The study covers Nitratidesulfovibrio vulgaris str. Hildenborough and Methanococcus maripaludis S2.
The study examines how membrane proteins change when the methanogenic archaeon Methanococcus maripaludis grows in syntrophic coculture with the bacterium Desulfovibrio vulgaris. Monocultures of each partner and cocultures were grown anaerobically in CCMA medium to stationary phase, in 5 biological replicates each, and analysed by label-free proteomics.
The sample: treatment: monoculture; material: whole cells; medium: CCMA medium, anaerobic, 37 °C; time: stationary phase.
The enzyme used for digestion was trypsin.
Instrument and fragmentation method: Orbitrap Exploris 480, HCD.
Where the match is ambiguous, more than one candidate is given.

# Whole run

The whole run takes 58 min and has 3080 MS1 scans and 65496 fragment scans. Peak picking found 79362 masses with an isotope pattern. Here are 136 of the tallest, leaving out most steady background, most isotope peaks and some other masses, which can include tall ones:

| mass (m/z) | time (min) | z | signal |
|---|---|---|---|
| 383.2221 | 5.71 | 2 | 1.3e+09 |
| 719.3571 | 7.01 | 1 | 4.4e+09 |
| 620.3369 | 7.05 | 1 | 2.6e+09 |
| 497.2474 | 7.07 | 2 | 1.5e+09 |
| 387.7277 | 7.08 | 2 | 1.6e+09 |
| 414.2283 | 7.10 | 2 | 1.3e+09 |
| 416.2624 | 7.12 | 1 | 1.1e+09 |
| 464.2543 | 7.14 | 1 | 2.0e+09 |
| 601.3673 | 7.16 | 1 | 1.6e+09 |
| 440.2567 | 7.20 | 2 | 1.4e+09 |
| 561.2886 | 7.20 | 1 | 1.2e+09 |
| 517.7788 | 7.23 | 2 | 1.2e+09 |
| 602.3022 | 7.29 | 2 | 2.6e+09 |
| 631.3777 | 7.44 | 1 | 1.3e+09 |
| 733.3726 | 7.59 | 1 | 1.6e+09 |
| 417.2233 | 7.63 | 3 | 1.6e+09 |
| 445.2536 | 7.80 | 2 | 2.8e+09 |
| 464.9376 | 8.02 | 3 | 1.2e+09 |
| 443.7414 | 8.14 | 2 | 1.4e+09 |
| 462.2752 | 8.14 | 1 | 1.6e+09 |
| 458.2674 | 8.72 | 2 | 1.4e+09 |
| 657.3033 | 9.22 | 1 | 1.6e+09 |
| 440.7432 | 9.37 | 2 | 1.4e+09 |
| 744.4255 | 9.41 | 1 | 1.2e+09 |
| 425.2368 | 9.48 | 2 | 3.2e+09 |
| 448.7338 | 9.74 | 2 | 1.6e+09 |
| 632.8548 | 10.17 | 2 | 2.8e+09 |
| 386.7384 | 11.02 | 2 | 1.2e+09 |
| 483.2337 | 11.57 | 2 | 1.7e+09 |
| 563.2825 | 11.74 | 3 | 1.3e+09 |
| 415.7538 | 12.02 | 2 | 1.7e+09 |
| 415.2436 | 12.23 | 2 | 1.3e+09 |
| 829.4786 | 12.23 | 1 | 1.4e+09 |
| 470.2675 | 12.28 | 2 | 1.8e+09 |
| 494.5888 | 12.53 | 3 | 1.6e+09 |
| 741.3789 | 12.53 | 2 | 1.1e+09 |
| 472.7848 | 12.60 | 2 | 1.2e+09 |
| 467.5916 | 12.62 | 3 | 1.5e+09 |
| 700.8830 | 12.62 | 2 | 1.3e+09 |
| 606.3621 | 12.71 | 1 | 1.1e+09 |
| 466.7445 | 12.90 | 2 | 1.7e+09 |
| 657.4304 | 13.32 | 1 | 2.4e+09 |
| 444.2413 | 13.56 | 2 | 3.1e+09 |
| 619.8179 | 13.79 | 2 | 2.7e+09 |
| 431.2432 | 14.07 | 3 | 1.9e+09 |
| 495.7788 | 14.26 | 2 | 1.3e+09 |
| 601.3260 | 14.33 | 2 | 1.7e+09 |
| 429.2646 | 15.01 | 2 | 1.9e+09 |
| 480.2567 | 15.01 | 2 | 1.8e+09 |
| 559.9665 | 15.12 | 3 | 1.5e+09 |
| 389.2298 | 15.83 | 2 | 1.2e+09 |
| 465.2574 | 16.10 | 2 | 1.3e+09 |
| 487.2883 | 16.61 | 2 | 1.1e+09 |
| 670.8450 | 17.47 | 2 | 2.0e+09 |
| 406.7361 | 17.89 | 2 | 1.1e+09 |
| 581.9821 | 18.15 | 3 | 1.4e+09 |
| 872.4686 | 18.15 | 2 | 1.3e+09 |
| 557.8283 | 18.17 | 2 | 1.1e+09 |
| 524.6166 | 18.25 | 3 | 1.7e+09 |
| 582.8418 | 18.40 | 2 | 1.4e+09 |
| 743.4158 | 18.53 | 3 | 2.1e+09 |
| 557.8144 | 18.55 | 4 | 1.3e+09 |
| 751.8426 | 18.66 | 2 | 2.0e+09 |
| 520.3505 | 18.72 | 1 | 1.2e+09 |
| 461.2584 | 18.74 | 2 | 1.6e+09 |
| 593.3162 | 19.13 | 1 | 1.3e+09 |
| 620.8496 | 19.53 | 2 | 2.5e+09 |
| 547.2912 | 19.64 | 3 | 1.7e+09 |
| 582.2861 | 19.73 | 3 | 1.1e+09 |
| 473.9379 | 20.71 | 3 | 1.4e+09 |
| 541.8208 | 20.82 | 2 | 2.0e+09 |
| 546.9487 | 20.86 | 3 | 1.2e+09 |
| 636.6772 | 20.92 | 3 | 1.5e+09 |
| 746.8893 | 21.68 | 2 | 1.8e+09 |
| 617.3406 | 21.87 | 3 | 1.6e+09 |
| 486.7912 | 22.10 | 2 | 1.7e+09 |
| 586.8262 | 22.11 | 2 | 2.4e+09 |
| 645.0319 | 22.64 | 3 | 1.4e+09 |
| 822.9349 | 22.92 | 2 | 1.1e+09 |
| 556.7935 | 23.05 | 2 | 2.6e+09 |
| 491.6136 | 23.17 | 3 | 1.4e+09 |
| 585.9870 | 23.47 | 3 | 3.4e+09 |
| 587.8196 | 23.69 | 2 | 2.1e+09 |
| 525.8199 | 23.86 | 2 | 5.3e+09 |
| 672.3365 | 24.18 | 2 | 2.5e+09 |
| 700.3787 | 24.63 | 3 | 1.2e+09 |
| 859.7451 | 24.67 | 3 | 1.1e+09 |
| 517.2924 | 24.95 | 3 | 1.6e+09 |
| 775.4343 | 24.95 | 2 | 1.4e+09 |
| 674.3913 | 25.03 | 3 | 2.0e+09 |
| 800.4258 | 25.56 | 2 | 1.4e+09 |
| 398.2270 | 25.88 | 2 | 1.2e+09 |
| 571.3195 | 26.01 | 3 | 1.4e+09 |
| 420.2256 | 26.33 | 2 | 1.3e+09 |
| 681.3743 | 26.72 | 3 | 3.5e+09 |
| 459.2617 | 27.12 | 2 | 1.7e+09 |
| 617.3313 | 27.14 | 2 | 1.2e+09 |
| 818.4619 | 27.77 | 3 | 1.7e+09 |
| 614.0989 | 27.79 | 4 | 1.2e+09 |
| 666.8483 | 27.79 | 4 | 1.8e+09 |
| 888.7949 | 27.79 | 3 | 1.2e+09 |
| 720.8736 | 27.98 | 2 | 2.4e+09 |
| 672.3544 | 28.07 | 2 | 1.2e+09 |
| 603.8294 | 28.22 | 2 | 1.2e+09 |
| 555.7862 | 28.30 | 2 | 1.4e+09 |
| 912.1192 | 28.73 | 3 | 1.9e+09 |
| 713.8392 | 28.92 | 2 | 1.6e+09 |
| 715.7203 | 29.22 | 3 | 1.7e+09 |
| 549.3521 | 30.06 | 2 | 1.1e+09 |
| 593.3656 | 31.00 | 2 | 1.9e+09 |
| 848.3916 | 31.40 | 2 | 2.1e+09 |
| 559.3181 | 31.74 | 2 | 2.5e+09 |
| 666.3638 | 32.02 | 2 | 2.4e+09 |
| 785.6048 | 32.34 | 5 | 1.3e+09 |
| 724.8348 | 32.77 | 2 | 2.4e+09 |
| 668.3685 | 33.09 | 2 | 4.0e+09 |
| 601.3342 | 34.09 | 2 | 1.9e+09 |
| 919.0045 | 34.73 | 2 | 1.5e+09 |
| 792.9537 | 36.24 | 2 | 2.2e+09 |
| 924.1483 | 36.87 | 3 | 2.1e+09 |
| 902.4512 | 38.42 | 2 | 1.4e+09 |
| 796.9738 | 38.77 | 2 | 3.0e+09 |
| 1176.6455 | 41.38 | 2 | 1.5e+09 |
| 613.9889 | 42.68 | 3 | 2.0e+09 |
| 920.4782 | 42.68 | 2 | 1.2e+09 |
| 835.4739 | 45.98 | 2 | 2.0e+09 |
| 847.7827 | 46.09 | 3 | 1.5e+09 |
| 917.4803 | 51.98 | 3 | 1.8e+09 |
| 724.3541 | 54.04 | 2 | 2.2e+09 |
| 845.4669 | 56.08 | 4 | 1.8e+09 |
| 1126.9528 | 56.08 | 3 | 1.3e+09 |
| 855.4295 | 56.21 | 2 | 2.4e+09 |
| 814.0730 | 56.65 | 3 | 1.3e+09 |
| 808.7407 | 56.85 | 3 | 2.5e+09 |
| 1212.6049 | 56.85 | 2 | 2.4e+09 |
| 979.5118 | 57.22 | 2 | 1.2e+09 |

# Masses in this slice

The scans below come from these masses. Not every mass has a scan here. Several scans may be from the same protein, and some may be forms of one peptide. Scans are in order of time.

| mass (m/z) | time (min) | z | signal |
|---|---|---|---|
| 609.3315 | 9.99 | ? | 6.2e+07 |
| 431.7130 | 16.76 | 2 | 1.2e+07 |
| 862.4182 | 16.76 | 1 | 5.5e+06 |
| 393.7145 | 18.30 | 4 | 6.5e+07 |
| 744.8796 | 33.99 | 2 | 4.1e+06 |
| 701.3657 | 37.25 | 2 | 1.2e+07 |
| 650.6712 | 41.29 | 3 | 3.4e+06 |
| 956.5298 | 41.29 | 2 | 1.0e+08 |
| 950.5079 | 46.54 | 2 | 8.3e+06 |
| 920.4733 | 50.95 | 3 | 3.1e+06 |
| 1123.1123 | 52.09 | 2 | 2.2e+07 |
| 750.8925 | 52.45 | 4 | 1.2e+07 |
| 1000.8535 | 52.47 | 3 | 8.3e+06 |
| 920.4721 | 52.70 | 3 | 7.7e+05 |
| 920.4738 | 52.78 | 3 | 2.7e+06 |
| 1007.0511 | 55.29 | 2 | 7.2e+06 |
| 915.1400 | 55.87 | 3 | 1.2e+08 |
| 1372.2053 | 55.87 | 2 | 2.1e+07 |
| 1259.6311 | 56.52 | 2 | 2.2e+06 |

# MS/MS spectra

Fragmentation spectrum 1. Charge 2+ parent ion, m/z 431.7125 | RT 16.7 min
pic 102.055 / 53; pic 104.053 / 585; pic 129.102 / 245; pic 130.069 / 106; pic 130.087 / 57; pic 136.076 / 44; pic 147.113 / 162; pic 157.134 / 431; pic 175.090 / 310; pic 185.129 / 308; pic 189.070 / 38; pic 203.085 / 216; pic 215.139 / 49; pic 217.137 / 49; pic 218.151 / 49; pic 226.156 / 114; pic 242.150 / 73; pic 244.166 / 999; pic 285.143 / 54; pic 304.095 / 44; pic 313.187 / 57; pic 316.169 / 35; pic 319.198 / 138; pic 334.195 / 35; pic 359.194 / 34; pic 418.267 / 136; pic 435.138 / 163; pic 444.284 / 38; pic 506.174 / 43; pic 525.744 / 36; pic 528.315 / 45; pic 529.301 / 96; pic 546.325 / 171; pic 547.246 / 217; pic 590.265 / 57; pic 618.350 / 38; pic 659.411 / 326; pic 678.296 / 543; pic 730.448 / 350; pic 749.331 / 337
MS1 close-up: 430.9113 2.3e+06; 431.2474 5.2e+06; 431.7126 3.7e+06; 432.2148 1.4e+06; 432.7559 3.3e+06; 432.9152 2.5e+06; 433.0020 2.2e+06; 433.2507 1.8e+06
Sequence: LAMGMDPK
Probability: 0.99
From: H(2)/formate:CoB-CoM heterodisulfide,ferredoxin reductase subunit B2 (hdrB2, Q6LYD8)
Marked peaks:
pic 102.055 / 53 unassigned; pic 104.053 / 585 immonium M; pic 129.102 / 245 y1-H2O; pic 130.069 / 106 unassigned; pic 130.087 / 57 y1-NH3; pic 136.076 / 44 unassigned; pic 147.113 / 162 y1; pic 157.134 / 431 a2; pic 175.090 / 310 internal-AM-CO; pic 185.129 / 308 b2; pic 189.070 / 38 internal-MG; pic 203.085 / 216 internal-AM; pic 215.139 / 49 unassigned; pic 217.137 / 49 unassigned; pic 218.151 / 49 unassigned; pic 226.156 / 114 y2-H2O; pic 242.150 / 73 unassigned; pic 244.166 / 999 y2; pic 285.143 / 54 unassigned; pic 304.095 / 44 internal-GMD; pic 313.187 / 57 unassigned; pic 316.169 / 35 b3; pic 319.198 / 138 unassigned; pic 334.195 / 35 unassigned; pic 359.194 / 34 y3; pic 418.267 / 136 unassigned; pic 435.138 / 163 internal-MGMD; pic 444.284 / 38 unassigned; pic 506.174 / 43 unassigned; pic 525.744 / 36 unassigned; pic 528.315 / 45 unassigned; pic 529.301 / 96 unassigned; pic 546.325 / 171 unassigned; pic 547.246 / 217 unassigned; pic 590.265 / 57 unassigned; pic 618.350 / 38 unassigned; pic 659.411 / 326 unassigned; pic 678.296 / 543 y6; pic 730.448 / 350 unassigned; pic 749.331 / 337 y7

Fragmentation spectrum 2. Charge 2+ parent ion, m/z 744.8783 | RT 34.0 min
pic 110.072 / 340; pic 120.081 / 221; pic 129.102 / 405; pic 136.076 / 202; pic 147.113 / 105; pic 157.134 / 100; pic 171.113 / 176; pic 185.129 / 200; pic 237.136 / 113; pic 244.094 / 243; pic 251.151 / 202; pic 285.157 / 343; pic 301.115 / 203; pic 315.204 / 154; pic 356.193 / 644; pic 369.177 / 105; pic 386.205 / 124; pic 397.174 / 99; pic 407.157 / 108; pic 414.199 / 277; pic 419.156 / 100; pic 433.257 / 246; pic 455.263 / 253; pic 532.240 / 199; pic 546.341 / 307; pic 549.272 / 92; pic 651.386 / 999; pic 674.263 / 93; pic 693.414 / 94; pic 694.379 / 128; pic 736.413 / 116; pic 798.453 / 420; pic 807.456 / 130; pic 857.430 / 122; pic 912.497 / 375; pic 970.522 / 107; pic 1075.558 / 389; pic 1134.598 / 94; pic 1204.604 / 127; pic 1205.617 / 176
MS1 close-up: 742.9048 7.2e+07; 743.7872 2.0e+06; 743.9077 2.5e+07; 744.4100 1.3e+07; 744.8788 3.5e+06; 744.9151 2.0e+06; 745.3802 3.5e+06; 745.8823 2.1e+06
Sequence: LGNEYNFPVVHLS
Probability: 0.99
From: H(2)/formate:CoB-CoM heterodisulfide,ferredoxin reductase subunit B2 (hdrB2, Q6LYD8)
Marked peaks:
pic 110.072 / 340 immonium H; pic 120.081 / 221 immonium F; pic 129.102 / 405 unassigned; pic 136.076 / 202 immonium Y; pic 147.113 / 105 unassigned; pic 157.134 / 100 unassigned; pic 171.113 / 176 b2; pic 185.129 / 200 unassigned; pic 237.136 / 113 internal-VH; pic 244.094 / 243 internal-NE; pic 251.151 / 202 internal-HL; pic 285.157 / 343 b3; pic 301.115 / 203 internal-GNE; pic 315.204 / 154 unassigned; pic 356.193 / 644 y3; pic 369.177 / 105 unassigned; pic 386.205 / 124 a4; pic 397.174 / 99 b4-NH3; pic 407.157 / 108 internal-NEY; pic 414.199 / 277 b4; pic 419.156 / 100 unassigned; pic 433.257 / 246 internal-PVVH; pic 455.263 / 253 y4; pic 532.240 / 199 unassigned; pic 546.341 / 307 internal-PVVHL; pic 549.272 / 92 unassigned; pic 651.386 / 999 y6; pic 674.263 / 93 unassigned; pic 693.414 / 94 unassigned; pic 694.379 / 128 unassigned; pic 736.413 / 116 unassigned; pic 798.453 / 420 y7; pic 807.456 / 130 unassigned; pic 857.430 / 122 unassigned; pic 912.497 / 375 y8; pic 970.522 / 107 unassigned; pic 1075.558 / 389 y9; pic 1134.598 / 94 unassigned; pic 1204.604 / 127 y10; pic 1205.617 / 176 y10 isotope

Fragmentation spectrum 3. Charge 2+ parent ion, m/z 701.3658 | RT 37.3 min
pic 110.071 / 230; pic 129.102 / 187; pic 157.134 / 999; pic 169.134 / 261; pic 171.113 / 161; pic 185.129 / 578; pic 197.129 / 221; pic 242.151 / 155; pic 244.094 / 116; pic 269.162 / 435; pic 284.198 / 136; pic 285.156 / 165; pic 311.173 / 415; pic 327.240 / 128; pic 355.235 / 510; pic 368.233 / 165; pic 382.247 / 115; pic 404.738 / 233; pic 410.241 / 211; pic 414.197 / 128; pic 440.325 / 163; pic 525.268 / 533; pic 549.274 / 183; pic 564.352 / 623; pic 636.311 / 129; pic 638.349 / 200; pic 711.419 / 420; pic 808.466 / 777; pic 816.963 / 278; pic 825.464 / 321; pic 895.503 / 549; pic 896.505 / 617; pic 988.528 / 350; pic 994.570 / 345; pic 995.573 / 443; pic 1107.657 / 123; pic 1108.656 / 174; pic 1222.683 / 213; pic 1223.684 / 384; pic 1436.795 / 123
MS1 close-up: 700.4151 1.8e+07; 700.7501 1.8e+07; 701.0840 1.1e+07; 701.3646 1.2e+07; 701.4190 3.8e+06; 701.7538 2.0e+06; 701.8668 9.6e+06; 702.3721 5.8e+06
Compared with scan 2, this peptide measures about 87.02 Da lighter. Recurring here: scan 2's b2, b3 and b4. Moved by the same mass: scan 2's y3 to 269.16 (y2 here), y4 to 368.23 (y3 here), y6 to 564.35 (y5 here), y7 to 711.42 (y6 here), y8 to 825.46 (y7 here).
Sequence: LGNEYNFPVVHL
Probability: 0.99
From: H(2)/formate:CoB-CoM heterodisulfide,ferredoxin reductase subunit B2 (hdrB2, Q6LYD8)
Marked peaks:
pic 110.071 / 230 immonium H; pic 129.102 / 187 unassigned; pic 157.134 / 999 unassigned; pic 169.134 / 261 unassigned; pic 171.113 / 161 b2; pic 185.129 / 578 unassigned; pic 197.129 / 221 unassigned; pic 242.151 / 155 unassigned; pic 244.094 / 116 unassigned; pic 269.162 / 435 y2; pic 284.198 / 136 unassigned; pic 285.156 / 165 b3; pic 311.173 / 415 unassigned; pic 327.240 / 128 unassigned; pic 355.235 / 510 unassigned; pic 368.233 / 165 y3; pic 382.247 / 115 unassigned; pic 404.738 / 233 unassigned; pic 410.241 / 211 unassigned; pic 414.197 / 128 b4; pic 440.325 / 163 unassigned; pic 525.268 / 533 unassigned; pic 549.274 / 183 unassigned; pic 564.352 / 623 y5; pic 636.311 / 129 y11-NH3++; pic 638.349 / 200 unassigned; pic 711.419 / 420 y6; pic 808.466 / 777 unassigned; pic 816.963 / 278 unassigned; pic 825.464 / 321 y7; pic 895.503 / 549 unassigned; pic 896.505 / 617 unassigned; pic 988.528 / 350 y8; pic 994.570 / 345 unassigned; pic 995.573 / 443 unassigned; pic 1107.657 / 123 unassigned; pic 1108.656 / 174 unassigned; pic 1222.683 / 213 unassigned; pic 1223.684 / 384 unassigned; pic 1436.795 / 123 unassigned

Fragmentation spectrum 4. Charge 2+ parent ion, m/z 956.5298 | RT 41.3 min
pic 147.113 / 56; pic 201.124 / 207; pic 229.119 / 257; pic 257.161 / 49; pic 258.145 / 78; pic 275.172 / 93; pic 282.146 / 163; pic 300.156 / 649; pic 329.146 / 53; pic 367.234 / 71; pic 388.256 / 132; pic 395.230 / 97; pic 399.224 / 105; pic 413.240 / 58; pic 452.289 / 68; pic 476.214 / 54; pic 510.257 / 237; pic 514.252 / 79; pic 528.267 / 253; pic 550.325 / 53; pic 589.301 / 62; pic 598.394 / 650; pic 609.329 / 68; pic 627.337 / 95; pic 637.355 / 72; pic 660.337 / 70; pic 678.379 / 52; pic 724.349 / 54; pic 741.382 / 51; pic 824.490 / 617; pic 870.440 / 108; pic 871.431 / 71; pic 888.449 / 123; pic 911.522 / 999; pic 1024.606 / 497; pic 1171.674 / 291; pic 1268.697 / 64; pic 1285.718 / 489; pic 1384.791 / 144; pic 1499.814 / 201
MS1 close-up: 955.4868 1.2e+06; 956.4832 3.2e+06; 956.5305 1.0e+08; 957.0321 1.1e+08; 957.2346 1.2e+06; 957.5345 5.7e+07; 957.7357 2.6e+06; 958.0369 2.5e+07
Sequence: EVALDVNFISPEPLLQK
Probability: 0.99
From: H(2)/formate:CoB-CoM heterodisulfide,ferredoxin reductase subunit B2 (hdrB2, Q6LYD8)
Marked peaks:
pic 147.113 / 56 y1; pic 201.124 / 207 a2; pic 229.119 / 257 b2; pic 257.161 / 49 y2-H2O; pic 258.145 / 78 y2-NH3; pic 275.172 / 93 y2; pic 282.146 / 163 b3-H2O; pic 300.156 / 649 b3; pic 329.146 / 53 internal-DVN; pic 367.234 / 71 unassigned; pic 388.256 / 132 y3; pic 395.230 / 97 b4-H2O; pic 399.224 / 105 internal-VALD; pic 413.240 / 58 b4; pic 452.289 / 68 internal-PLLQ; pic 476.214 / 54 internal-DVNF; pic 510.257 / 237 b5-H2O; pic 514.252 / 79 unassigned; pic 528.267 / 253 b5; pic 550.325 / 53 internal-PEPLL; pic 589.301 / 62 unassigned; pic 598.394 / 650 y5; pic 609.329 / 68 b6-H2O; pic 627.337 / 95 b6; pic 637.355 / 72 unassigned; pic 660.337 / 70 unassigned; pic 678.379 / 52 unassigned; pic 724.349 / 54 b7-NH3; pic 741.382 / 51 b7; pic 824.490 / 617 y7; pic 870.440 / 108 b8-H2O; pic 871.431 / 71 unassigned; pic 888.449 / 123 b8; pic 911.522 / 999 y8; pic 1024.606 / 497 y9; pic 1171.674 / 291 y10; pic 1268.697 / 64 y11-NH3; pic 1285.718 / 489 y11; pic 1384.791 / 144 y12; pic 1499.814 / 201 y13

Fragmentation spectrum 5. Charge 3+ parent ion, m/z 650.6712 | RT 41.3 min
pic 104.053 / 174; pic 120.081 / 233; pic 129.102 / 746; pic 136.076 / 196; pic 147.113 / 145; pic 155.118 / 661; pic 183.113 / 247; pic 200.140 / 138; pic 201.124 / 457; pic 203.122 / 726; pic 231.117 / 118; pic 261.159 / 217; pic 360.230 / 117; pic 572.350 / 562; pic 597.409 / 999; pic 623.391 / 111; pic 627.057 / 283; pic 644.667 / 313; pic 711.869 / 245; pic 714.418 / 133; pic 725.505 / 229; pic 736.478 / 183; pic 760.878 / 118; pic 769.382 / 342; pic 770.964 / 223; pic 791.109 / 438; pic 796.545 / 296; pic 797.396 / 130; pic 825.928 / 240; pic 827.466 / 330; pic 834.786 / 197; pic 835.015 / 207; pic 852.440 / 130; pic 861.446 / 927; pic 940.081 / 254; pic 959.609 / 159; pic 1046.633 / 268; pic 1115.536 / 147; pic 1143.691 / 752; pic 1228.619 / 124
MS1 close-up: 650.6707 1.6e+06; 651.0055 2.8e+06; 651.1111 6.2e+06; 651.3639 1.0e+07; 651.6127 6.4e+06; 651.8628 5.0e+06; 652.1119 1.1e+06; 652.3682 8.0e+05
Sequence: EVALDVNFISPEPLLQK and a calcium ion in place of two protons (+37.947 Da), position not fixed by the fragments
Probability: 0.30
Next best: something unlisted (0.70)
From: H(2)/formate:CoB-CoM heterodisulfide,ferredoxin reductase subunit B2 (hdrB2, Q6LYD8), if the peptide is right
Marked peaks:
pic 104.053 / 174 unassigned; pic 120.081 / 233 immonium F; pic 129.102 / 746 y1-H2O; pic 136.076 / 196 unassigned; pic 147.113 / 145 y1; pic 155.118 / 661 unassigned; pic 183.113 / 247 unassigned; pic 200.140 / 138 unassigned; pic 201.124 / 457 a2; pic 203.122 / 726 unassigned; pic 231.117 / 118 unassigned; pic 261.159 / 217 unassigned; pic 360.230 / 117 unassigned; pic 572.350 / 562 unassigned; pic 597.409 / 999 unassigned; pic 623.391 / 111 unassigned; pic 627.057 / 283 unassigned; pic 644.667 / 313 precursor-H2O+++; pic 711.869 / 245 y12++; pic 714.418 / 133 unassigned; pic 725.505 / 229 unassigned; pic 736.478 / 183 unassigned; pic 760.878 / 118 y13-NH3++; pic 769.382 / 342 y13++; pic 770.964 / 223 unassigned; pic 791.109 / 438 unassigned; pic 796.545 / 296 unassigned; pic 797.396 / 130 unassigned; pic 825.928 / 240 y14++; pic 827.466 / 330 unassigned; pic 834.786 / 197 unassigned; pic 835.015 / 207 unassigned; pic 852.440 / 130 y15-H2O++; pic 861.446 / 927 y15++; pic 940.081 / 254 unassigned; pic 959.609 / 159 unassigned; pic 1046.633 / 268 unassigned; pic 1115.536 / 147 unassigned; pic 1143.691 / 752 unassigned; pic 1228.619 / 124 unassigned

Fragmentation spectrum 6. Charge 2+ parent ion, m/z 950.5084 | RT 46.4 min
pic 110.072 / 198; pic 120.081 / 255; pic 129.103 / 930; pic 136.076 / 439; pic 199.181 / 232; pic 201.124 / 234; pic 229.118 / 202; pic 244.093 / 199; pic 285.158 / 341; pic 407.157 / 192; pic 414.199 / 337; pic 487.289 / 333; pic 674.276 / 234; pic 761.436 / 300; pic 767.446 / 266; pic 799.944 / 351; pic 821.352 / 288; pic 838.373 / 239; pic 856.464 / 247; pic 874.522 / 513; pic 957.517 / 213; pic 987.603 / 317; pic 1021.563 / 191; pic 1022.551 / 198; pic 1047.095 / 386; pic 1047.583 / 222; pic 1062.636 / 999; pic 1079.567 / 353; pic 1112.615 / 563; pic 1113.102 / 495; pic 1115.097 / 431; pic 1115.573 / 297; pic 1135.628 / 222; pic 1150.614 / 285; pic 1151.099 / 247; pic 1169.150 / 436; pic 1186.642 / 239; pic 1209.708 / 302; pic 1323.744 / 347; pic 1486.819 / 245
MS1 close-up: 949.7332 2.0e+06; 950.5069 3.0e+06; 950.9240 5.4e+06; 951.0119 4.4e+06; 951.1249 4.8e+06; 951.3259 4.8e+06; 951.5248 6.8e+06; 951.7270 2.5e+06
Compared with scan 2, this peptide measures about 411.26 Da heavier. Recurring here: that scan's b3 and b4. Shifted by that mass: that scan's y3 to 767.45 (y7 here), y6 to 1062.64 (y10 here), y7 to 1209.71 (y11 here), y8 to 1323.74 (y12 here), y9 to 1486.82 (y13 here).
Sequence: LGNEYNFPVVHLSQLLG
Probability: 0.90
From: H(2)/formate:CoB-CoM heterodisulfide,ferredoxin reductase subunit B2 (hdrB2, Q6LYD8)
Marked peaks:
pic 110.072 / 198 immonium H; pic 120.081 / 255 immonium F; pic 129.103 / 930 unassigned; pic 136.076 / 439 immonium Y; pic 199.181 / 232 unassigned; pic 201.124 / 234 unassigned; pic 229.118 / 202 unassigned; pic 244.093 / 199 unassigned; pic 285.158 / 341 b3; pic 407.157 / 192 internal-NEY; pic 414.199 / 337 b4; pic 487.289 / 333 unassigned; pic 674.276 / 234 b6-NH3; pic 761.436 / 300 unassigned; pic 767.446 / 266 y7; pic 799.944 / 351 unassigned; pic 821.352 / 288 b7-NH3; pic 838.373 / 239 b7; pic 856.464 / 247 b15++; pic 874.522 / 513 unassigned; pic 957.517 / 213 unassigned; pic 987.603 / 317 unassigned; pic 1021.563 / 191 unassigned; pic 1022.551 / 198 unassigned; pic 1047.095 / 386 unassigned; pic 1047.583 / 222 unassigned; pic 1062.636 / 999 y10; pic 1079.567 / 353 unassigned; pic 1112.615 / 563 unassigned; pic 1113.102 / 495 unassigned; pic 1115.097 / 431 unassigned; pic 1115.573 / 297 b10-H2O; pic 1135.628 / 222 unassigned; pic 1150.614 / 285 unassigned; pic 1151.099 / 247 unassigned; pic 1169.150 / 436 unassigned; pic 1186.642 / 239 unassigned; pic 1209.708 / 302 y11; pic 1323.744 / 347 y12; pic 1486.819 / 245 y13

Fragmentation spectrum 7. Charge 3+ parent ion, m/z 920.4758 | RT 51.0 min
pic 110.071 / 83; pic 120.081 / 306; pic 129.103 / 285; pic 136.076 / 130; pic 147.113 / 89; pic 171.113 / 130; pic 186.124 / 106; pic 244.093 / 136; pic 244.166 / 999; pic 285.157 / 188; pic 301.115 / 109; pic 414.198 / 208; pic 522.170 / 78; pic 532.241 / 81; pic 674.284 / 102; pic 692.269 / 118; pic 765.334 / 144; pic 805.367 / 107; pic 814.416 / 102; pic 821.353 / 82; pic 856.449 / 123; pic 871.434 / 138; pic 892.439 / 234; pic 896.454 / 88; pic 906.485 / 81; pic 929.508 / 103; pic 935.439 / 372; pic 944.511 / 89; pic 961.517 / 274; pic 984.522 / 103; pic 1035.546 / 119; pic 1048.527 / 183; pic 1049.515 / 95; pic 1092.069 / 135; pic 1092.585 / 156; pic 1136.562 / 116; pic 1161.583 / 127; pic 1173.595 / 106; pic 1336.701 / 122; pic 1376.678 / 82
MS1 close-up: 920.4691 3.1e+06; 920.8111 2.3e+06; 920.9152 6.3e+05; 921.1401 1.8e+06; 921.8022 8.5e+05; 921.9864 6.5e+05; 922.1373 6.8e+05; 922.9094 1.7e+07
Sequence: LGNEYNFPVVHLSQLLGLAM[+15.9949]GMDPK
Probability: 0.50
Next best: LGNEYNFPVVHLSQLLGLAMGM[+15.9949]DPK (0.50)
From: H(2)/formate:CoB-CoM heterodisulfide,ferredoxin reductase subunit B2 (hdrB2, Q6LYD8)
Marked peaks (top candidate):
pic 110.071 / 83 immonium H; pic 120.081 / 306 immonium F; pic 129.103 / 285 y1-H2O; pic 136.076 / 130 immonium Y; pic 147.113 / 89 y1; pic 171.113 / 130 b2; pic 186.124 / 106 unassigned; pic 244.093 / 136 internal-NE; pic 244.166 / 999 y2; pic 285.157 / 188 b3; pic 301.115 / 109 internal-GNE; pic 414.198 / 208 b4; pic 522.170 / 78 unassigned; pic 532.241 / 81 unassigned; pic 674.284 / 102 b6-NH3; pic 692.269 / 118 unassigned; pic 765.334 / 144 y7; pic 805.367 / 107 unassigned; pic 814.416 / 102 y8-CH4SO; pic 821.353 / 82 b7-NH3; pic 856.449 / 123 b15++; pic 871.434 / 138 y9-CH4SO; pic 892.439 / 234 unassigned; pic 896.454 / 88 unassigned; pic 906.485 / 81 unassigned; pic 929.508 / 103 unassigned; pic 935.439 / 372 b8; pic 944.511 / 89 unassigned; pic 961.517 / 274 y18++; pic 984.522 / 103 y10-CH4SO; pic 1035.546 / 119 unassigned; pic 1048.527 / 183 y10; pic 1049.515 / 95 unassigned; pic 1092.069 / 135 y20++; pic 1092.585 / 156 unassigned; pic 1136.562 / 116 unassigned; pic 1161.583 / 127 y11; pic 1173.595 / 106 y21++; pic 1336.701 / 122 unassigned; pic 1376.678 / 82 y13

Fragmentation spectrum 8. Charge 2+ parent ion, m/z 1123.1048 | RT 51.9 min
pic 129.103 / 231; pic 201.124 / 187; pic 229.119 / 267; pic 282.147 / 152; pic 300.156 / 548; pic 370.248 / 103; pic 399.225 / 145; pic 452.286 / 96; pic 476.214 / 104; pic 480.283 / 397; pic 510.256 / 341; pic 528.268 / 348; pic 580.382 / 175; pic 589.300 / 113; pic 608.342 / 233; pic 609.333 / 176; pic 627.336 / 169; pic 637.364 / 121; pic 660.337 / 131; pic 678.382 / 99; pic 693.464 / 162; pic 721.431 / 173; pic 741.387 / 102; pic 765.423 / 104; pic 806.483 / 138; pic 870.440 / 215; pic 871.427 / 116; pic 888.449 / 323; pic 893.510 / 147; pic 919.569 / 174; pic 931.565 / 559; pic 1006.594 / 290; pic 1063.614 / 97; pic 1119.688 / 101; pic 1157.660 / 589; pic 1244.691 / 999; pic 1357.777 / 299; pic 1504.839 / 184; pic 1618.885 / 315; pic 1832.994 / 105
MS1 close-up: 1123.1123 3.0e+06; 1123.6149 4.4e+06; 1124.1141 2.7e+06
Against scan 4, the neutral mass is about 333.15 Da heavier. Shared peaks include that scan's b2, b3, b5, b6, b7 and b8. Shifted by that mass: that scan's y7 to 1157.66 (y10 here), y8 to 1244.69 (y11 here), y9 to 1357.78 (y12 here), y10 to 1504.84 (y13 here), y11 to 1618.89 (y14 here).
Sequence: EVALDVNFISPEPLLQKLGY
Probability: 0.90
From: H(2)/formate:CoB-CoM heterodisulfide,ferredoxin reductase subunit B2 (hdrB2, Q6LYD8)
Marked peaks:
pic 129.103 / 231 unassigned; pic 201.124 / 187 a2; pic 229.119 / 267 b2; pic 282.147 / 152 b3-H2O; pic 300.156 / 548 b3; pic 370.248 / 103 internal-LQK; pic 399.225 / 145 internal-VALD; pic 452.286 / 96 internal-PLLQ; pic 476.214 / 104 internal-DVNF; pic 480.283 / 397 y4; pic 510.256 / 341 b5-H2O; pic 528.268 / 348 b5; pic 580.382 / 175 internal-PLLQK; pic 589.300 / 113 unassigned; pic 608.342 / 233 y5; pic 609.333 / 176 unassigned; pic 627.336 / 169 b6; pic 637.364 / 121 unassigned; pic 660.337 / 131 unassigned; pic 678.382 / 99 internal-PEPLLQ; pic 693.464 / 162 internal-PLLQKL; pic 721.431 / 173 y6; pic 741.387 / 102 b7; pic 765.423 / 104 unassigned; pic 806.483 / 138 unassigned; pic 870.440 / 215 b8-H2O; pic 871.427 / 116 b8-NH3; pic 888.449 / 323 b8; pic 893.510 / 147 unassigned; pic 919.569 / 174 unassigned; pic 931.565 / 559 y8; pic 1006.594 / 290 unassigned; pic 1063.614 / 97 unassigned; pic 1119.688 / 101 unassigned; pic 1157.660 / 589 y10; pic 1244.691 / 999 y11; pic 1357.777 / 299 y12; pic 1504.839 / 184 y13; pic 1618.885 / 315 y14; pic 1832.994 / 105 y16

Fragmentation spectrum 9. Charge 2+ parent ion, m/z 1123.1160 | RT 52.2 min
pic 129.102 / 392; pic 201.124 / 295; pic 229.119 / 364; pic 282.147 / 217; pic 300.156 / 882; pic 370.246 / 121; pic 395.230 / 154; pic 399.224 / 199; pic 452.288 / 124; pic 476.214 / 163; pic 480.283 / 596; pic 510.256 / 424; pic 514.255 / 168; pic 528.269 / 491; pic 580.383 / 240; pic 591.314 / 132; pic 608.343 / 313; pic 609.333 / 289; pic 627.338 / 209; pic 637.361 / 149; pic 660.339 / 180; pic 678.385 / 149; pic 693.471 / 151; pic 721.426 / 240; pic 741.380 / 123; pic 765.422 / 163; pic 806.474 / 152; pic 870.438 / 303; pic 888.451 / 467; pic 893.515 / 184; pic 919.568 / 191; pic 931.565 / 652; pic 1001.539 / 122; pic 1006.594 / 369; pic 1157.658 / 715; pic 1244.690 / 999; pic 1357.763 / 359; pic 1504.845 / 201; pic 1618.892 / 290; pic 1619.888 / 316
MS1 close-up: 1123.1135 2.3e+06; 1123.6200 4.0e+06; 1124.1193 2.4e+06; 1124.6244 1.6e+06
The same precursor as scan 8 and at about the same time. The peaks in common include scan 8's y4, y5, y6, y8, y10, y11, y13 and y14.
Sequence: EVALDVNFISPEPLLQKLGY
Probability: 0.99
From: H(2)/formate:CoB-CoM heterodisulfide,ferredoxin reductase subunit B2 (hdrB2, Q6LYD8)
Marked peaks:
pic 129.102 / 392 unassigned; pic 201.124 / 295 a2; pic 229.119 / 364 b2; pic 282.147 / 217 b3-H2O; pic 300.156 / 882 b3; pic 370.246 / 121 internal-LQK; pic 395.230 / 154 b4-H2O; pic 399.224 / 199 internal-VALD; pic 452.288 / 124 internal-PLLQ; pic 476.214 / 163 internal-DVNF; pic 480.283 / 596 y4; pic 510.256 / 424 b5-H2O; pic 514.255 / 168 unassigned; pic 528.269 / 491 b5; pic 580.383 / 240 internal-PLLQK; pic 591.314 / 132 y5-NH3; pic 608.343 / 313 y5; pic 609.333 / 289 unassigned; pic 627.338 / 209 b6; pic 637.361 / 149 unassigned; pic 660.339 / 180 unassigned; pic 678.385 / 149 internal-PEPLLQ; pic 693.471 / 151 internal-PLLQKL; pic 721.426 / 240 y6; pic 741.380 / 123 b7; pic 765.422 / 163 unassigned; pic 806.474 / 152 unassigned; pic 870.438 / 303 b8-H2O; pic 888.451 / 467 b8; pic 893.515 / 184 unassigned; pic 919.568 / 191 unassigned; pic 931.565 / 652 y8; pic 1001.539 / 122 b9; pic 1006.594 / 369 unassigned; pic 1157.658 / 715 y10; pic 1244.690 / 999 y11; pic 1357.763 / 359 unassigned; pic 1504.845 / 201 y13; pic 1618.892 / 290 y14; pic 1619.888 / 316 b15-H2O

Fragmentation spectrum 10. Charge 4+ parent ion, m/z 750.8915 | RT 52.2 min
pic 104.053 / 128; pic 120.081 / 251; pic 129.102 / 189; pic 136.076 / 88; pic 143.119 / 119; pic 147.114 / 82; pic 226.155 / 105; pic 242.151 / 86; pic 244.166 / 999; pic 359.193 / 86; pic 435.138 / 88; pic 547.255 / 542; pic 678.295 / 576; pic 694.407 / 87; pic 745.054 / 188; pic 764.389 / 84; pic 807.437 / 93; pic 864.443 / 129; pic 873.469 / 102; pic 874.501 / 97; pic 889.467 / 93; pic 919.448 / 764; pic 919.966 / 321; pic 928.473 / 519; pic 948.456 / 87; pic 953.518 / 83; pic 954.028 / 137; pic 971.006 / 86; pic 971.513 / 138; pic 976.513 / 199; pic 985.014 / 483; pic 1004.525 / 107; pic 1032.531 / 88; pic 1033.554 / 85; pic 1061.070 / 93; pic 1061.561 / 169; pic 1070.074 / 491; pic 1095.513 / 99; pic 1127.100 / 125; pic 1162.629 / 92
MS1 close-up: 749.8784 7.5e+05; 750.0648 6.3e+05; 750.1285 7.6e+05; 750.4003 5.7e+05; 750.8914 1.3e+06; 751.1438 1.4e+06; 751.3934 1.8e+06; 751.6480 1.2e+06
Compared with scan 1, the neutral mass is about 2138.13 Da heavier. Recurring here: that scan's y1, y2, y3 and y6.
Sequence: EKLGNEYNFPVVHLSQLLGLAMGMDPK
Probability: 0.99
From: H(2)/formate:CoB-CoM heterodisulfide,ferredoxin reductase subunit B2 (hdrB2, Q6LYD8)
Marked peaks:
pic 104.053 / 128 immonium M; pic 120.081 / 251 immonium F; pic 129.102 / 189 y1-H2O; pic 136.076 / 88 immonium Y; pic 143.119 / 119 unassigned; pic 147.114 / 82 y1; pic 226.155 / 105 y2-H2O; pic 242.151 / 86 internal-QL; pic 244.166 / 999 y2; pic 359.193 / 86 y3; pic 435.138 / 88 internal-MGMD; pic 547.255 / 542 y5; pic 678.295 / 576 y6; pic 694.407 / 87 unassigned; pic 745.054 / 188 unassigned; pic 764.389 / 84 b13++; pic 807.437 / 93 unassigned; pic 864.443 / 129 b15++; pic 873.469 / 102 unassigned; pic 874.501 / 97 unassigned; pic 889.467 / 93 unassigned; pic 919.448 / 764 y9; pic 919.966 / 321 b16-NH3++; pic 928.473 / 519 b16++; pic 948.456 / 87 b8; pic 953.518 / 83 y18++; pic 954.028 / 137 unassigned; pic 971.006 / 86 unassigned; pic 971.513 / 138 unassigned; pic 976.513 / 199 b17-NH3++; pic 985.014 / 483 b17++; pic 1004.525 / 107 unassigned; pic 1032.531 / 88 y10; pic 1033.554 / 85 unassigned; pic 1061.070 / 93 b19-H2O++; pic 1061.561 / 169 b19-NH3++; pic 1070.074 / 491 b19++; pic 1095.513 / 99 b9; pic 1127.100 / 125 unassigned; pic 1162.629 / 92 unassigned

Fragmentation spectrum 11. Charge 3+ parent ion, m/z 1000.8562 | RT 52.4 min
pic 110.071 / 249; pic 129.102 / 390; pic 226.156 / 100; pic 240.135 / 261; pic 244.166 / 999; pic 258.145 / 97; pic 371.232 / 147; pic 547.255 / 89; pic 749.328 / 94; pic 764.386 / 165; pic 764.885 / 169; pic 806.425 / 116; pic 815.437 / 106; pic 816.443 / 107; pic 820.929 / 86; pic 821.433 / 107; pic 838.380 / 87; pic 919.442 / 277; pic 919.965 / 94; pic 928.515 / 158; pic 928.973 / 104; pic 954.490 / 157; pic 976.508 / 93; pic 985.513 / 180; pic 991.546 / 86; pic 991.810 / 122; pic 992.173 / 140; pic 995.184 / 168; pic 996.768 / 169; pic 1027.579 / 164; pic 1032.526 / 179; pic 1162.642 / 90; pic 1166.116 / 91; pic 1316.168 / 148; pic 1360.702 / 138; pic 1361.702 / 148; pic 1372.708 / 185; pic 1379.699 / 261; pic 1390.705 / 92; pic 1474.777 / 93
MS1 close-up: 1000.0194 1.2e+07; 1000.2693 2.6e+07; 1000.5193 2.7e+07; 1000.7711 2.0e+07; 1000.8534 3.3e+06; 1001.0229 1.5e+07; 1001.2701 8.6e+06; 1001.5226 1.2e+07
Same neutral mass as scan 10, in a different charge state and at about the same time. Recurring here: that scan's b13++, y2, y5, y9 and y10.
Sequence: EKLGNEYNFPVVHLSQLLGLAMGMDPK
Probability: 0.90
From: H(2)/formate:CoB-CoM heterodisulfide,ferredoxin reductase subunit B2 (hdrB2, Q6LYD8)
Marked peaks:
pic 110.071 / 249 immonium H; pic 129.102 / 390 y1-H2O; pic 226.156 / 100 y2-H2O; pic 240.135 / 261 b2-H2O; pic 244.166 / 999 y2; pic 258.145 / 97 b2; pic 371.232 / 147 b3; pic 547.255 / 89 y5; pic 749.328 / 94 y7; pic 764.386 / 165 b13++; pic 764.885 / 169 b13++ isotope; pic 806.425 / 116 unassigned; pic 815.437 / 106 unassigned; pic 816.443 / 107 unassigned; pic 820.929 / 86 b14++; pic 821.433 / 107 b14++ isotope; pic 838.380 / 87 unassigned; pic 919.442 / 277 y9; pic 919.965 / 94 b16-NH3++; pic 928.515 / 158 unassigned; pic 928.973 / 104 unassigned; pic 954.490 / 157 unassigned; pic 976.508 / 93 b17-NH3++; pic 985.513 / 180 unassigned; pic 991.546 / 86 unassigned; pic 991.810 / 122 unassigned; pic 992.173 / 140 unassigned; pic 995.184 / 168 precursor-NH3+++; pic 996.768 / 169 unassigned; pic 1027.579 / 164 unassigned; pic 1032.526 / 179 y10; pic 1162.642 / 90 unassigned; pic 1166.116 / 91 unassigned; pic 1316.168 / 148 unassigned; pic 1360.702 / 138 y13; pic 1361.702 / 148 y13 isotope; pic 1372.708 / 185 unassigned; pic 1379.699 / 261 unassigned; pic 1390.705 / 92 b12; pic 1474.777 / 93 unassigned

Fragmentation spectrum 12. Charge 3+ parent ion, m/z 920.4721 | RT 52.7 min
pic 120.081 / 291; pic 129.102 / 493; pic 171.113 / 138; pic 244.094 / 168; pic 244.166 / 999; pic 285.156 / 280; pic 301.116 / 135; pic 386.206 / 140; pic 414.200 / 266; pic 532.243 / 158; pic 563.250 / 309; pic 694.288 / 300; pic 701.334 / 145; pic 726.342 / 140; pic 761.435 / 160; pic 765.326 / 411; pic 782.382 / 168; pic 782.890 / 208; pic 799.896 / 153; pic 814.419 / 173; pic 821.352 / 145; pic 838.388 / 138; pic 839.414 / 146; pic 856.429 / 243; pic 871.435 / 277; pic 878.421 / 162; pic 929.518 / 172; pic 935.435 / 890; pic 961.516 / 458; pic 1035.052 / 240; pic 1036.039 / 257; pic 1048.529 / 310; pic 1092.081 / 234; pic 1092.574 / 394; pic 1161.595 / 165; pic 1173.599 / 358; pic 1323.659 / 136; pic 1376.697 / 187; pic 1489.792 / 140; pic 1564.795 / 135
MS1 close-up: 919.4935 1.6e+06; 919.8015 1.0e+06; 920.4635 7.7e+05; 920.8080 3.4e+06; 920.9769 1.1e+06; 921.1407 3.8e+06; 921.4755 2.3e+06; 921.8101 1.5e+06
Compared with scan 6, the neutral mass is about 859.39 Da heavier. The peaks in common include that scan's b3, b4 and b7.
Sequence: LGNEYNFPVVHLSQLLGLAMGM[+15.9949]DPK
Probability: 0.98
From: H(2)/formate:CoB-CoM heterodisulfide,ferredoxin reductase subunit B2 (hdrB2, Q6LYD8)
Marked peaks:
pic 120.081 / 291 immonium F; pic 129.102 / 493 y1-H2O; pic 171.113 / 138 b2; pic 244.094 / 168 internal-NE; pic 244.166 / 999 y2; pic 285.156 / 280 b3; pic 301.116 / 135 internal-GNE; pic 386.206 / 140 a4; pic 414.200 / 266 b4; pic 532.243 / 158 unassigned; pic 563.250 / 309 y5; pic 694.288 / 300 y6; pic 701.334 / 145 y7-CH4SO; pic 726.342 / 140 unassigned; pic 761.435 / 160 unassigned; pic 765.326 / 411 y7; pic 782.382 / 168 unassigned; pic 782.890 / 208 unassigned; pic 799.896 / 153 b14++; pic 814.419 / 173 y8-CH4SO; pic 821.352 / 145 b7-NH3; pic 838.388 / 138 b7; pic 839.414 / 146 unassigned; pic 856.429 / 243 b15++; pic 871.435 / 277 y9-CH4SO; pic 878.421 / 162 y8; pic 929.518 / 172 y18-CH4SO++; pic 935.435 / 890 b8; pic 961.516 / 458 y18++; pic 1035.052 / 240 y19++; pic 1036.039 / 257 unassigned; pic 1048.529 / 310 y10; pic 1092.081 / 234 y20++; pic 1092.574 / 394 y20++ isotope; pic 1161.595 / 165 y11; pic 1173.599 / 358 y21++; pic 1323.659 / 136 y24++; pic 1376.697 / 187 y13; pic 1489.792 / 140 y14; pic 1564.795 / 135 unassigned

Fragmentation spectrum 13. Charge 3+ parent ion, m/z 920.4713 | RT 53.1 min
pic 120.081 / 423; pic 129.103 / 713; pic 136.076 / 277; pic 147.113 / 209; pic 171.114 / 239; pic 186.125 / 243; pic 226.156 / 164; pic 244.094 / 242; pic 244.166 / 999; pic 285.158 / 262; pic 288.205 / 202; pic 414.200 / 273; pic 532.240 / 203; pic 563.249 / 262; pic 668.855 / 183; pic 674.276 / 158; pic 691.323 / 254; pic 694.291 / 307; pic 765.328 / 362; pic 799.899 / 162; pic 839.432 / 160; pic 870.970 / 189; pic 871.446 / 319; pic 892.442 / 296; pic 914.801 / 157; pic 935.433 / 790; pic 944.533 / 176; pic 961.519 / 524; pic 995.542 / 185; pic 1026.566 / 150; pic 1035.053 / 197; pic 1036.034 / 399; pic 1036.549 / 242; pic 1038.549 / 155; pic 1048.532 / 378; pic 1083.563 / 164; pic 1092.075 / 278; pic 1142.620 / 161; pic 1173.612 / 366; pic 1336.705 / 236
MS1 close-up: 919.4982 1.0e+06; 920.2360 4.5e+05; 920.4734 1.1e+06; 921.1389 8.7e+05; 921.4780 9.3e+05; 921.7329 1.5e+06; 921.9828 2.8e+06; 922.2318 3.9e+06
Same precursor as scan 12 and at about the same time. The peaks in common include scan 12's y5, y6, y7, y10, y18++, y19++, y20++ and y21++.
Sequence: LGNEYNFPVVHLSQLLGLAMGM[+15.9949]DPK
Probability: 0.95
From: H(2)/formate:CoB-CoM heterodisulfide,ferredoxin reductase subunit B2 (hdrB2, Q6LYD8)
Marked peaks:
pic 120.081 / 423 immonium F; pic 129.103 / 713 y1-H2O; pic 136.076 / 277 immonium Y; pic 147.113 / 209 y1; pic 171.114 / 239 b2; pic 186.125 / 243 unassigned; pic 226.156 / 164 y2-H2O; pic 244.094 / 242 internal-NE; pic 244.166 / 999 y2; pic 285.158 / 262 b3; pic 288.205 / 202 unassigned; pic 414.200 / 273 b4; pic 532.240 / 203 unassigned; pic 563.249 / 262 y5; pic 668.855 / 183 unassigned; pic 674.276 / 158 b6-NH3; pic 691.323 / 254 unassigned; pic 694.291 / 307 y6; pic 765.328 / 362 y7; pic 799.899 / 162 b14++; pic 839.432 / 160 unassigned; pic 870.970 / 189 unassigned; pic 871.446 / 319 unassigned; pic 892.442 / 296 unassigned; pic 914.801 / 157 precursor-NH3+++; pic 935.433 / 790 b8; pic 944.533 / 176 unassigned; pic 961.519 / 524 y18++; pic 995.542 / 185 unassigned; pic 1026.566 / 150 unassigned; pic 1035.053 / 197 y19++; pic 1036.034 / 399 unassigned; pic 1036.549 / 242 unassigned; pic 1038.549 / 155 unassigned; pic 1048.532 / 378 y10; pic 1083.563 / 164 y20-NH3++; pic 1092.075 / 278 y20++; pic 1142.620 / 161 unassigned; pic 1173.612 / 366 y21++; pic 1336.705 / 236 unassigned

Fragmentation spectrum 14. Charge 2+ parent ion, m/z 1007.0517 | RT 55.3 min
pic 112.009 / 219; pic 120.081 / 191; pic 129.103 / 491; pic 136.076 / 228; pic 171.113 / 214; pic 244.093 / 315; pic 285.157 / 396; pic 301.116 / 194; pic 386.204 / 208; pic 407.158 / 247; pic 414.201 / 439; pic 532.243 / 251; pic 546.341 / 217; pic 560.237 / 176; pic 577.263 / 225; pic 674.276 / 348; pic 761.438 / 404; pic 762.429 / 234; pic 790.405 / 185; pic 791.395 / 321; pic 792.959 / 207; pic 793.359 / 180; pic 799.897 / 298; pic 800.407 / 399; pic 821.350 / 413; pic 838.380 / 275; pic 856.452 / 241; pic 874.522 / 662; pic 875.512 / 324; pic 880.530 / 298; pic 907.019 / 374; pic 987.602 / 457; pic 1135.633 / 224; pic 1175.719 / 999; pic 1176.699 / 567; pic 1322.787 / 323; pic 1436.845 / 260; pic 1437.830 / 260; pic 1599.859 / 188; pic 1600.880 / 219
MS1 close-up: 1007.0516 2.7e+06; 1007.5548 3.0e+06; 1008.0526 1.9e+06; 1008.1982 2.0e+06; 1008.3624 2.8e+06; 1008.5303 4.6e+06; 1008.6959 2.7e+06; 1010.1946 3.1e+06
Relative to scan 6, the neutral mass is about 113.09 Da heavier. Recurring here: that scan's b3, b4, b7 and b15++. Moved by the same mass: scan 6's y7 to 880.53 (y8 here), y10 to 1175.72 (y11 here), y11 to 1322.79 (y12 here), y12 to 1436.85 (y13 here).
Sequence: LGNEYNFPVVHLSQLLGL
Probability: 0.99
From: H(2)/formate:CoB-CoM heterodisulfide,ferredoxin reductase subunit B2 (hdrB2, Q6LYD8)
Marked peaks:
pic 112.009 / 219 unassigned; pic 120.081 / 191 immonium F; pic 129.103 / 491 unassigned; pic 136.076 / 228 immonium Y; pic 171.113 / 214 b2; pic 244.093 / 315 internal-NE; pic 285.157 / 396 b3; pic 301.116 / 194 internal-GNE; pic 386.204 / 208 a4; pic 407.158 / 247 internal-NEY; pic 414.201 / 439 b4; pic 532.243 / 251 unassigned; pic 546.341 / 217 internal-PVVHL; pic 560.237 / 176 b5-NH3; pic 577.263 / 225 b5; pic 674.276 / 348 b6-NH3; pic 761.438 / 404 unassigned; pic 762.429 / 234 unassigned; pic 790.405 / 185 unassigned; pic 791.395 / 321 b14-NH3++; pic 792.959 / 207 unassigned; pic 793.359 / 180 unassigned; pic 799.897 / 298 b14++; pic 800.407 / 399 unassigned; pic 821.350 / 413 b7-NH3; pic 838.380 / 275 b7; pic 856.452 / 241 b15++; pic 874.522 / 662 unassigned; pic 875.512 / 324 unassigned; pic 880.530 / 298 y8; pic 907.019 / 374 unassigned; pic 987.602 / 457 unassigned; pic 1135.633 / 224 unassigned; pic 1175.719 / 999 y11; pic 1176.699 / 567 unassigned; pic 1322.787 / 323 y12; pic 1436.845 / 260 y13; pic 1437.830 / 260 unassigned; pic 1599.859 / 188 unassigned; pic 1600.880 / 219 unassigned

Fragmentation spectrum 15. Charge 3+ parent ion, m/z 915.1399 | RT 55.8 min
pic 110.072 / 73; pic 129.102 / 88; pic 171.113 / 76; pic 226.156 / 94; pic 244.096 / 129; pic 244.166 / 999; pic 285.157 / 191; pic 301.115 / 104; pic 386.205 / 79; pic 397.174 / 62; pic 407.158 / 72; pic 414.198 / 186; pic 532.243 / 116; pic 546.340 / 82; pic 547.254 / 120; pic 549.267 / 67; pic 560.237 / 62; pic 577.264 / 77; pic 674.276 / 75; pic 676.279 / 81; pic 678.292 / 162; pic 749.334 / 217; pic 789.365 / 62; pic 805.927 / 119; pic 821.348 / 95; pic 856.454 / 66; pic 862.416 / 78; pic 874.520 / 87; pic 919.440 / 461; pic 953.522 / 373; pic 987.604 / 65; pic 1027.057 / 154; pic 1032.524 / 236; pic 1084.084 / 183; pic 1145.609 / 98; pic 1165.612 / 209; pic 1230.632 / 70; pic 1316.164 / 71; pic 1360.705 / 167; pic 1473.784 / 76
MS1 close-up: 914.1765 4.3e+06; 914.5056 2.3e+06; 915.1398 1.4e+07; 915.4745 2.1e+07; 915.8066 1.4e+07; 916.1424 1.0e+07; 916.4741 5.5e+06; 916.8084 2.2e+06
Relative to scan 13, the neutral mass is about 15.99 Da lighter. Recurring here: scan 13's b2, b3, b4 and y2. Moved by the same mass, divided by the ion's charge: that scan's y5 to 547.25, y6 to 678.29, y7 to 749.33, y10 to 1032.52, y18++ to 953.52.
Sequence: LGNEYNFPVVHLSQLLGLAMGMDPK
Probability: 0.99
From: H(2)/formate:CoB-CoM heterodisulfide,ferredoxin reductase subunit B2 (hdrB2, Q6LYD8)
Marked peaks:
pic 110.072 / 73 immonium H; pic 129.102 / 88 y1-H2O; pic 171.113 / 76 b2; pic 226.156 / 94 y2-H2O; pic 244.096 / 129 internal-NE; pic 244.166 / 999 y2; pic 285.157 / 191 b3; pic 301.115 / 104 internal-GNE; pic 386.205 / 79 a4; pic 397.174 / 62 b4-NH3; pic 407.158 / 72 internal-NEY; pic 414.198 / 186 b4; pic 532.243 / 116 unassigned; pic 546.340 / 82 internal-PVVHL; pic 547.254 / 120 y5; pic 549.267 / 67 a5; pic 560.237 / 62 b5-NH3; pic 577.264 / 77 b5; pic 674.276 / 75 b6-NH3; pic 676.279 / 81 unassigned; pic 678.292 / 162 y6; pic 749.334 / 217 y7; pic 789.365 / 62 unassigned; pic 805.927 / 119 y15++; pic 821.348 / 95 b7-NH3; pic 856.454 / 66 b15++; pic 862.416 / 78 y8; pic 874.520 / 87 unassigned; pic 919.440 / 461 y9; pic 953.522 / 373 y18++; pic 987.604 / 65 unassigned; pic 1027.057 / 154 y19++; pic 1032.524 / 236 y10; pic 1084.084 / 183 y20++; pic 1145.609 / 98 y11; pic 1165.612 / 209 y21++; pic 1230.632 / 70 unassigned; pic 1316.164 / 71 unassigned; pic 1360.705 / 167 y13; pic 1473.784 / 76 y14

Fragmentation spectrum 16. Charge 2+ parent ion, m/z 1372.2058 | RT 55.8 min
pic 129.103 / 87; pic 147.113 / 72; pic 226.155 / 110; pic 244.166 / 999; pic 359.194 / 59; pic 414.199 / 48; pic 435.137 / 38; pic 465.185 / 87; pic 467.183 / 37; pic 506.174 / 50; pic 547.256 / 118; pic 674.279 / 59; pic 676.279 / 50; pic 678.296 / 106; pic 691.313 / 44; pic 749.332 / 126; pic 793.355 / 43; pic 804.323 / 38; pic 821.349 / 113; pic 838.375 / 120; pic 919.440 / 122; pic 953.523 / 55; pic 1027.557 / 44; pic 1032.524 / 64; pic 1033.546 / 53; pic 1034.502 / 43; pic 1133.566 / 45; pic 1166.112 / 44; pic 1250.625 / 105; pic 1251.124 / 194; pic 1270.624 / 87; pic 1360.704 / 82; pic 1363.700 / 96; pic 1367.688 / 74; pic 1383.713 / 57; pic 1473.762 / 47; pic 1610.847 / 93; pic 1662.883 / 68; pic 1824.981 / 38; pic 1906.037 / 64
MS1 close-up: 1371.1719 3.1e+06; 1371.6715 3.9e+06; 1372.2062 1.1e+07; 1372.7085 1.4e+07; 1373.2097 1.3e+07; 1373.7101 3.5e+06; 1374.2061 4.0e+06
Same neutral mass as scan 15, at another charge and at about the same time. The peaks in common include scan 15's y2, y5, y6, y7, y9, y10, y13 and y18++.
Sequence: LGNEYNFPVVHLSQLLGLAMGMDPK
Probability: 0.99
From: H(2)/formate:CoB-CoM heterodisulfide,ferredoxin reductase subunit B2 (hdrB2, Q6LYD8)
Marked peaks:
pic 129.103 / 87 y1-H2O; pic 147.113 / 72 y1; pic 226.155 / 110 y2-H2O; pic 244.166 / 999 y2; pic 359.194 / 59 y3; pic 414.199 / 48 b4; pic 435.137 / 38 internal-MGMD; pic 465.185 / 87 unassigned; pic 467.183 / 37 unassigned; pic 506.174 / 50 unassigned; pic 547.256 / 118 y5; pic 674.279 / 59 b6-NH3; pic 676.279 / 50 unassigned; pic 678.296 / 106 y6; pic 691.313 / 44 b6; pic 749.332 / 126 y7; pic 793.355 / 43 unassigned; pic 804.323 / 38 unassigned; pic 821.349 / 113 b7-NH3; pic 838.375 / 120 b7; pic 919.440 / 122 y9; pic 953.523 / 55 y18++; pic 1027.557 / 44 unassigned; pic 1032.524 / 64 y10; pic 1033.546 / 53 unassigned; pic 1034.502 / 43 b9; pic 1133.566 / 45 b10; pic 1166.112 / 44 unassigned; pic 1250.625 / 105 b23++; pic 1251.124 / 194 b23++ isotope; pic 1270.624 / 87 b11; pic 1360.704 / 82 y13; pic 1363.700 / 96 precursor-NH3++; pic 1367.688 / 74 unassigned; pic 1383.713 / 57 b12; pic 1473.762 / 47 unassigned; pic 1610.847 / 93 y15; pic 1662.883 / 68 unassigned; pic 1824.981 / 38 b16; pic 1906.037 / 64 y18

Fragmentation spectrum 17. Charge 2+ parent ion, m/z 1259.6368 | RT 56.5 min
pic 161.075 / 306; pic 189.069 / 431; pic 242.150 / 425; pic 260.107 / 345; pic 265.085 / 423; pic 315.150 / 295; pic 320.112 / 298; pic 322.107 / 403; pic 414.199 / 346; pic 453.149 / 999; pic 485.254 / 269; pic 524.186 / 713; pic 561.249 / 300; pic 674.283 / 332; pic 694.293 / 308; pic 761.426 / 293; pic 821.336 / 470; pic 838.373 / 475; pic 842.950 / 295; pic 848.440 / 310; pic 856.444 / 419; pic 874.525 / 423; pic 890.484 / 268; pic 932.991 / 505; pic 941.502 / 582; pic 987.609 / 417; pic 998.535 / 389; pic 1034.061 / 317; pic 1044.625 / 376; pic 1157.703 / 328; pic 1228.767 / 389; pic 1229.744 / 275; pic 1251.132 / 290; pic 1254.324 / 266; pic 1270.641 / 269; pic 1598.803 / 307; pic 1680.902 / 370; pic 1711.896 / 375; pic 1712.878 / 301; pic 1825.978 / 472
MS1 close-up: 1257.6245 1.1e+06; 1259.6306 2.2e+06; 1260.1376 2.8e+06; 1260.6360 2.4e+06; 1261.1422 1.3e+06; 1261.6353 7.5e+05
Relative to scan 16, this peptide measures about 225.14 Da lighter. Recurring here: scan 16's b4, b7 and b11. Shifted by that mass: scan 16's y6 to 453.15 (y4 here), y7 to 524.19 (y5 here), y9 to 694.29 (y7 here), y18 to 1680.90 (y16 here).
Sequence: LGNEYNFPVVHLSQLLGLAMGMD
Probability: 0.99
From: H(2)/formate:CoB-CoM heterodisulfide,ferredoxin reductase subunit B2 (hdrB2, Q6LYD8)
Marked peaks:
pic 161.075 / 306 internal-MG-CO; pic 189.069 / 431 internal-MG; pic 242.150 / 425 internal-QL; pic 260.107 / 345 internal-AMG; pic 265.085 / 423 y2; pic 315.150 / 295 unassigned; pic 320.112 / 298 internal-MGM; pic 322.107 / 403 y3; pic 414.199 / 346 b4; pic 453.149 / 999 y4; pic 485.254 / 269 unassigned; pic 524.186 / 713 y5; pic 561.249 / 300 unassigned; pic 674.283 / 332 b6-NH3; pic 694.293 / 308 y7; pic 761.426 / 293 unassigned; pic 821.336 / 470 b7-NH3; pic 838.373 / 475 b7; pic 842.950 / 295 unassigned; pic 848.440 / 310 unassigned; pic 856.444 / 419 b15++; pic 874.525 / 423 unassigned; pic 890.484 / 268 unassigned; pic 932.991 / 505 b17-NH3++; pic 941.502 / 582 b17++; pic 987.609 / 417 unassigned; pic 998.535 / 389 unassigned; pic 1034.061 / 317 unassigned; pic 1044.625 / 376 unassigned; pic 1157.703 / 328 unassigned; pic 1228.767 / 389 unassigned; pic 1229.744 / 275 unassigned; pic 1251.132 / 290 precursor-NH3++; pic 1254.324 / 266 unassigned; pic 1270.641 / 269 b11; pic 1598.803 / 307 b14; pic 1680.902 / 370 y16; pic 1711.896 / 375 b15; pic 1712.878 / 301 unassigned; pic 1825.978 / 472 unassigned

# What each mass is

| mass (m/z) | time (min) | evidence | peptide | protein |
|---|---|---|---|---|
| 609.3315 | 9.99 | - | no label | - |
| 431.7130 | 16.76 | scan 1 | LAMGMDPK | hdrB2 |
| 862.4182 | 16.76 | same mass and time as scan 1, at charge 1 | LAMGMDPK | hdrB2 |
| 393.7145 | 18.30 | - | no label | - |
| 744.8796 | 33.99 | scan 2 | LGNEYNFPVVHLS | hdrB2 |
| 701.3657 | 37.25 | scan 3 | LGNEYNFPVVHL | hdrB2 |
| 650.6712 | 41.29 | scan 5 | EVALDVNFISPEPLLQK with a calcium ion in place of two protons (+37.947 Da); the site is not settled (only a guess) | hdrB2, if the peptide is right |
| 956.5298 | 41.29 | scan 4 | EVALDVNFISPEPLLQK | hdrB2 |
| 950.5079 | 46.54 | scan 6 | LGNEYNFPVVHLSQLLG | hdrB2 |
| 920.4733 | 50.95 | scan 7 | LGNEYNFPVVHLSQLLGLAM[+15.9949]GMDPK (site uncertain) | hdrB2 |
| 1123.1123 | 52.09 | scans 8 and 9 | EVALDVNFISPEPLLQKLGY | hdrB2 |
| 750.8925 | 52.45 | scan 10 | EKLGNEYNFPVVHLSQLLGLAMGMDPK | hdrB2 |
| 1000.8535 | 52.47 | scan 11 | EKLGNEYNFPVVHLSQLLGLAMGMDPK | hdrB2 |
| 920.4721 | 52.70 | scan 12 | LGNEYNFPVVHLSQLLGLAMGM[+15.9949]DPK | hdrB2 |
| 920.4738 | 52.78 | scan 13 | LGNEYNFPVVHLSQLLGLAMGM[+15.9949]DPK | hdrB2 |
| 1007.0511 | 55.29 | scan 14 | LGNEYNFPVVHLSQLLGL | hdrB2 |
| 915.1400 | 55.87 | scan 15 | LGNEYNFPVVHLSQLLGLAMGMDPK | hdrB2 |
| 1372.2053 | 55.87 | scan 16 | LGNEYNFPVVHLSQLLGLAMGMDPK | hdrB2 |
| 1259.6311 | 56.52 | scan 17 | LGNEYNFPVVHLSQLLGLAMGMD | hdrB2 |

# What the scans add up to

- Scans 1, 2, 3, 4, 6, 7, 8, 9, 10, 11, 12, 13, 14, 15, 16 and 17: 10 peptides of H(2)/formate:CoB-CoM heterodisulfide,ferredoxin reductase subunit B2 (hdrB2, Q6LYD8). These scans cover residues 247-293 of its 293 residues. Scan 5 may belong here too.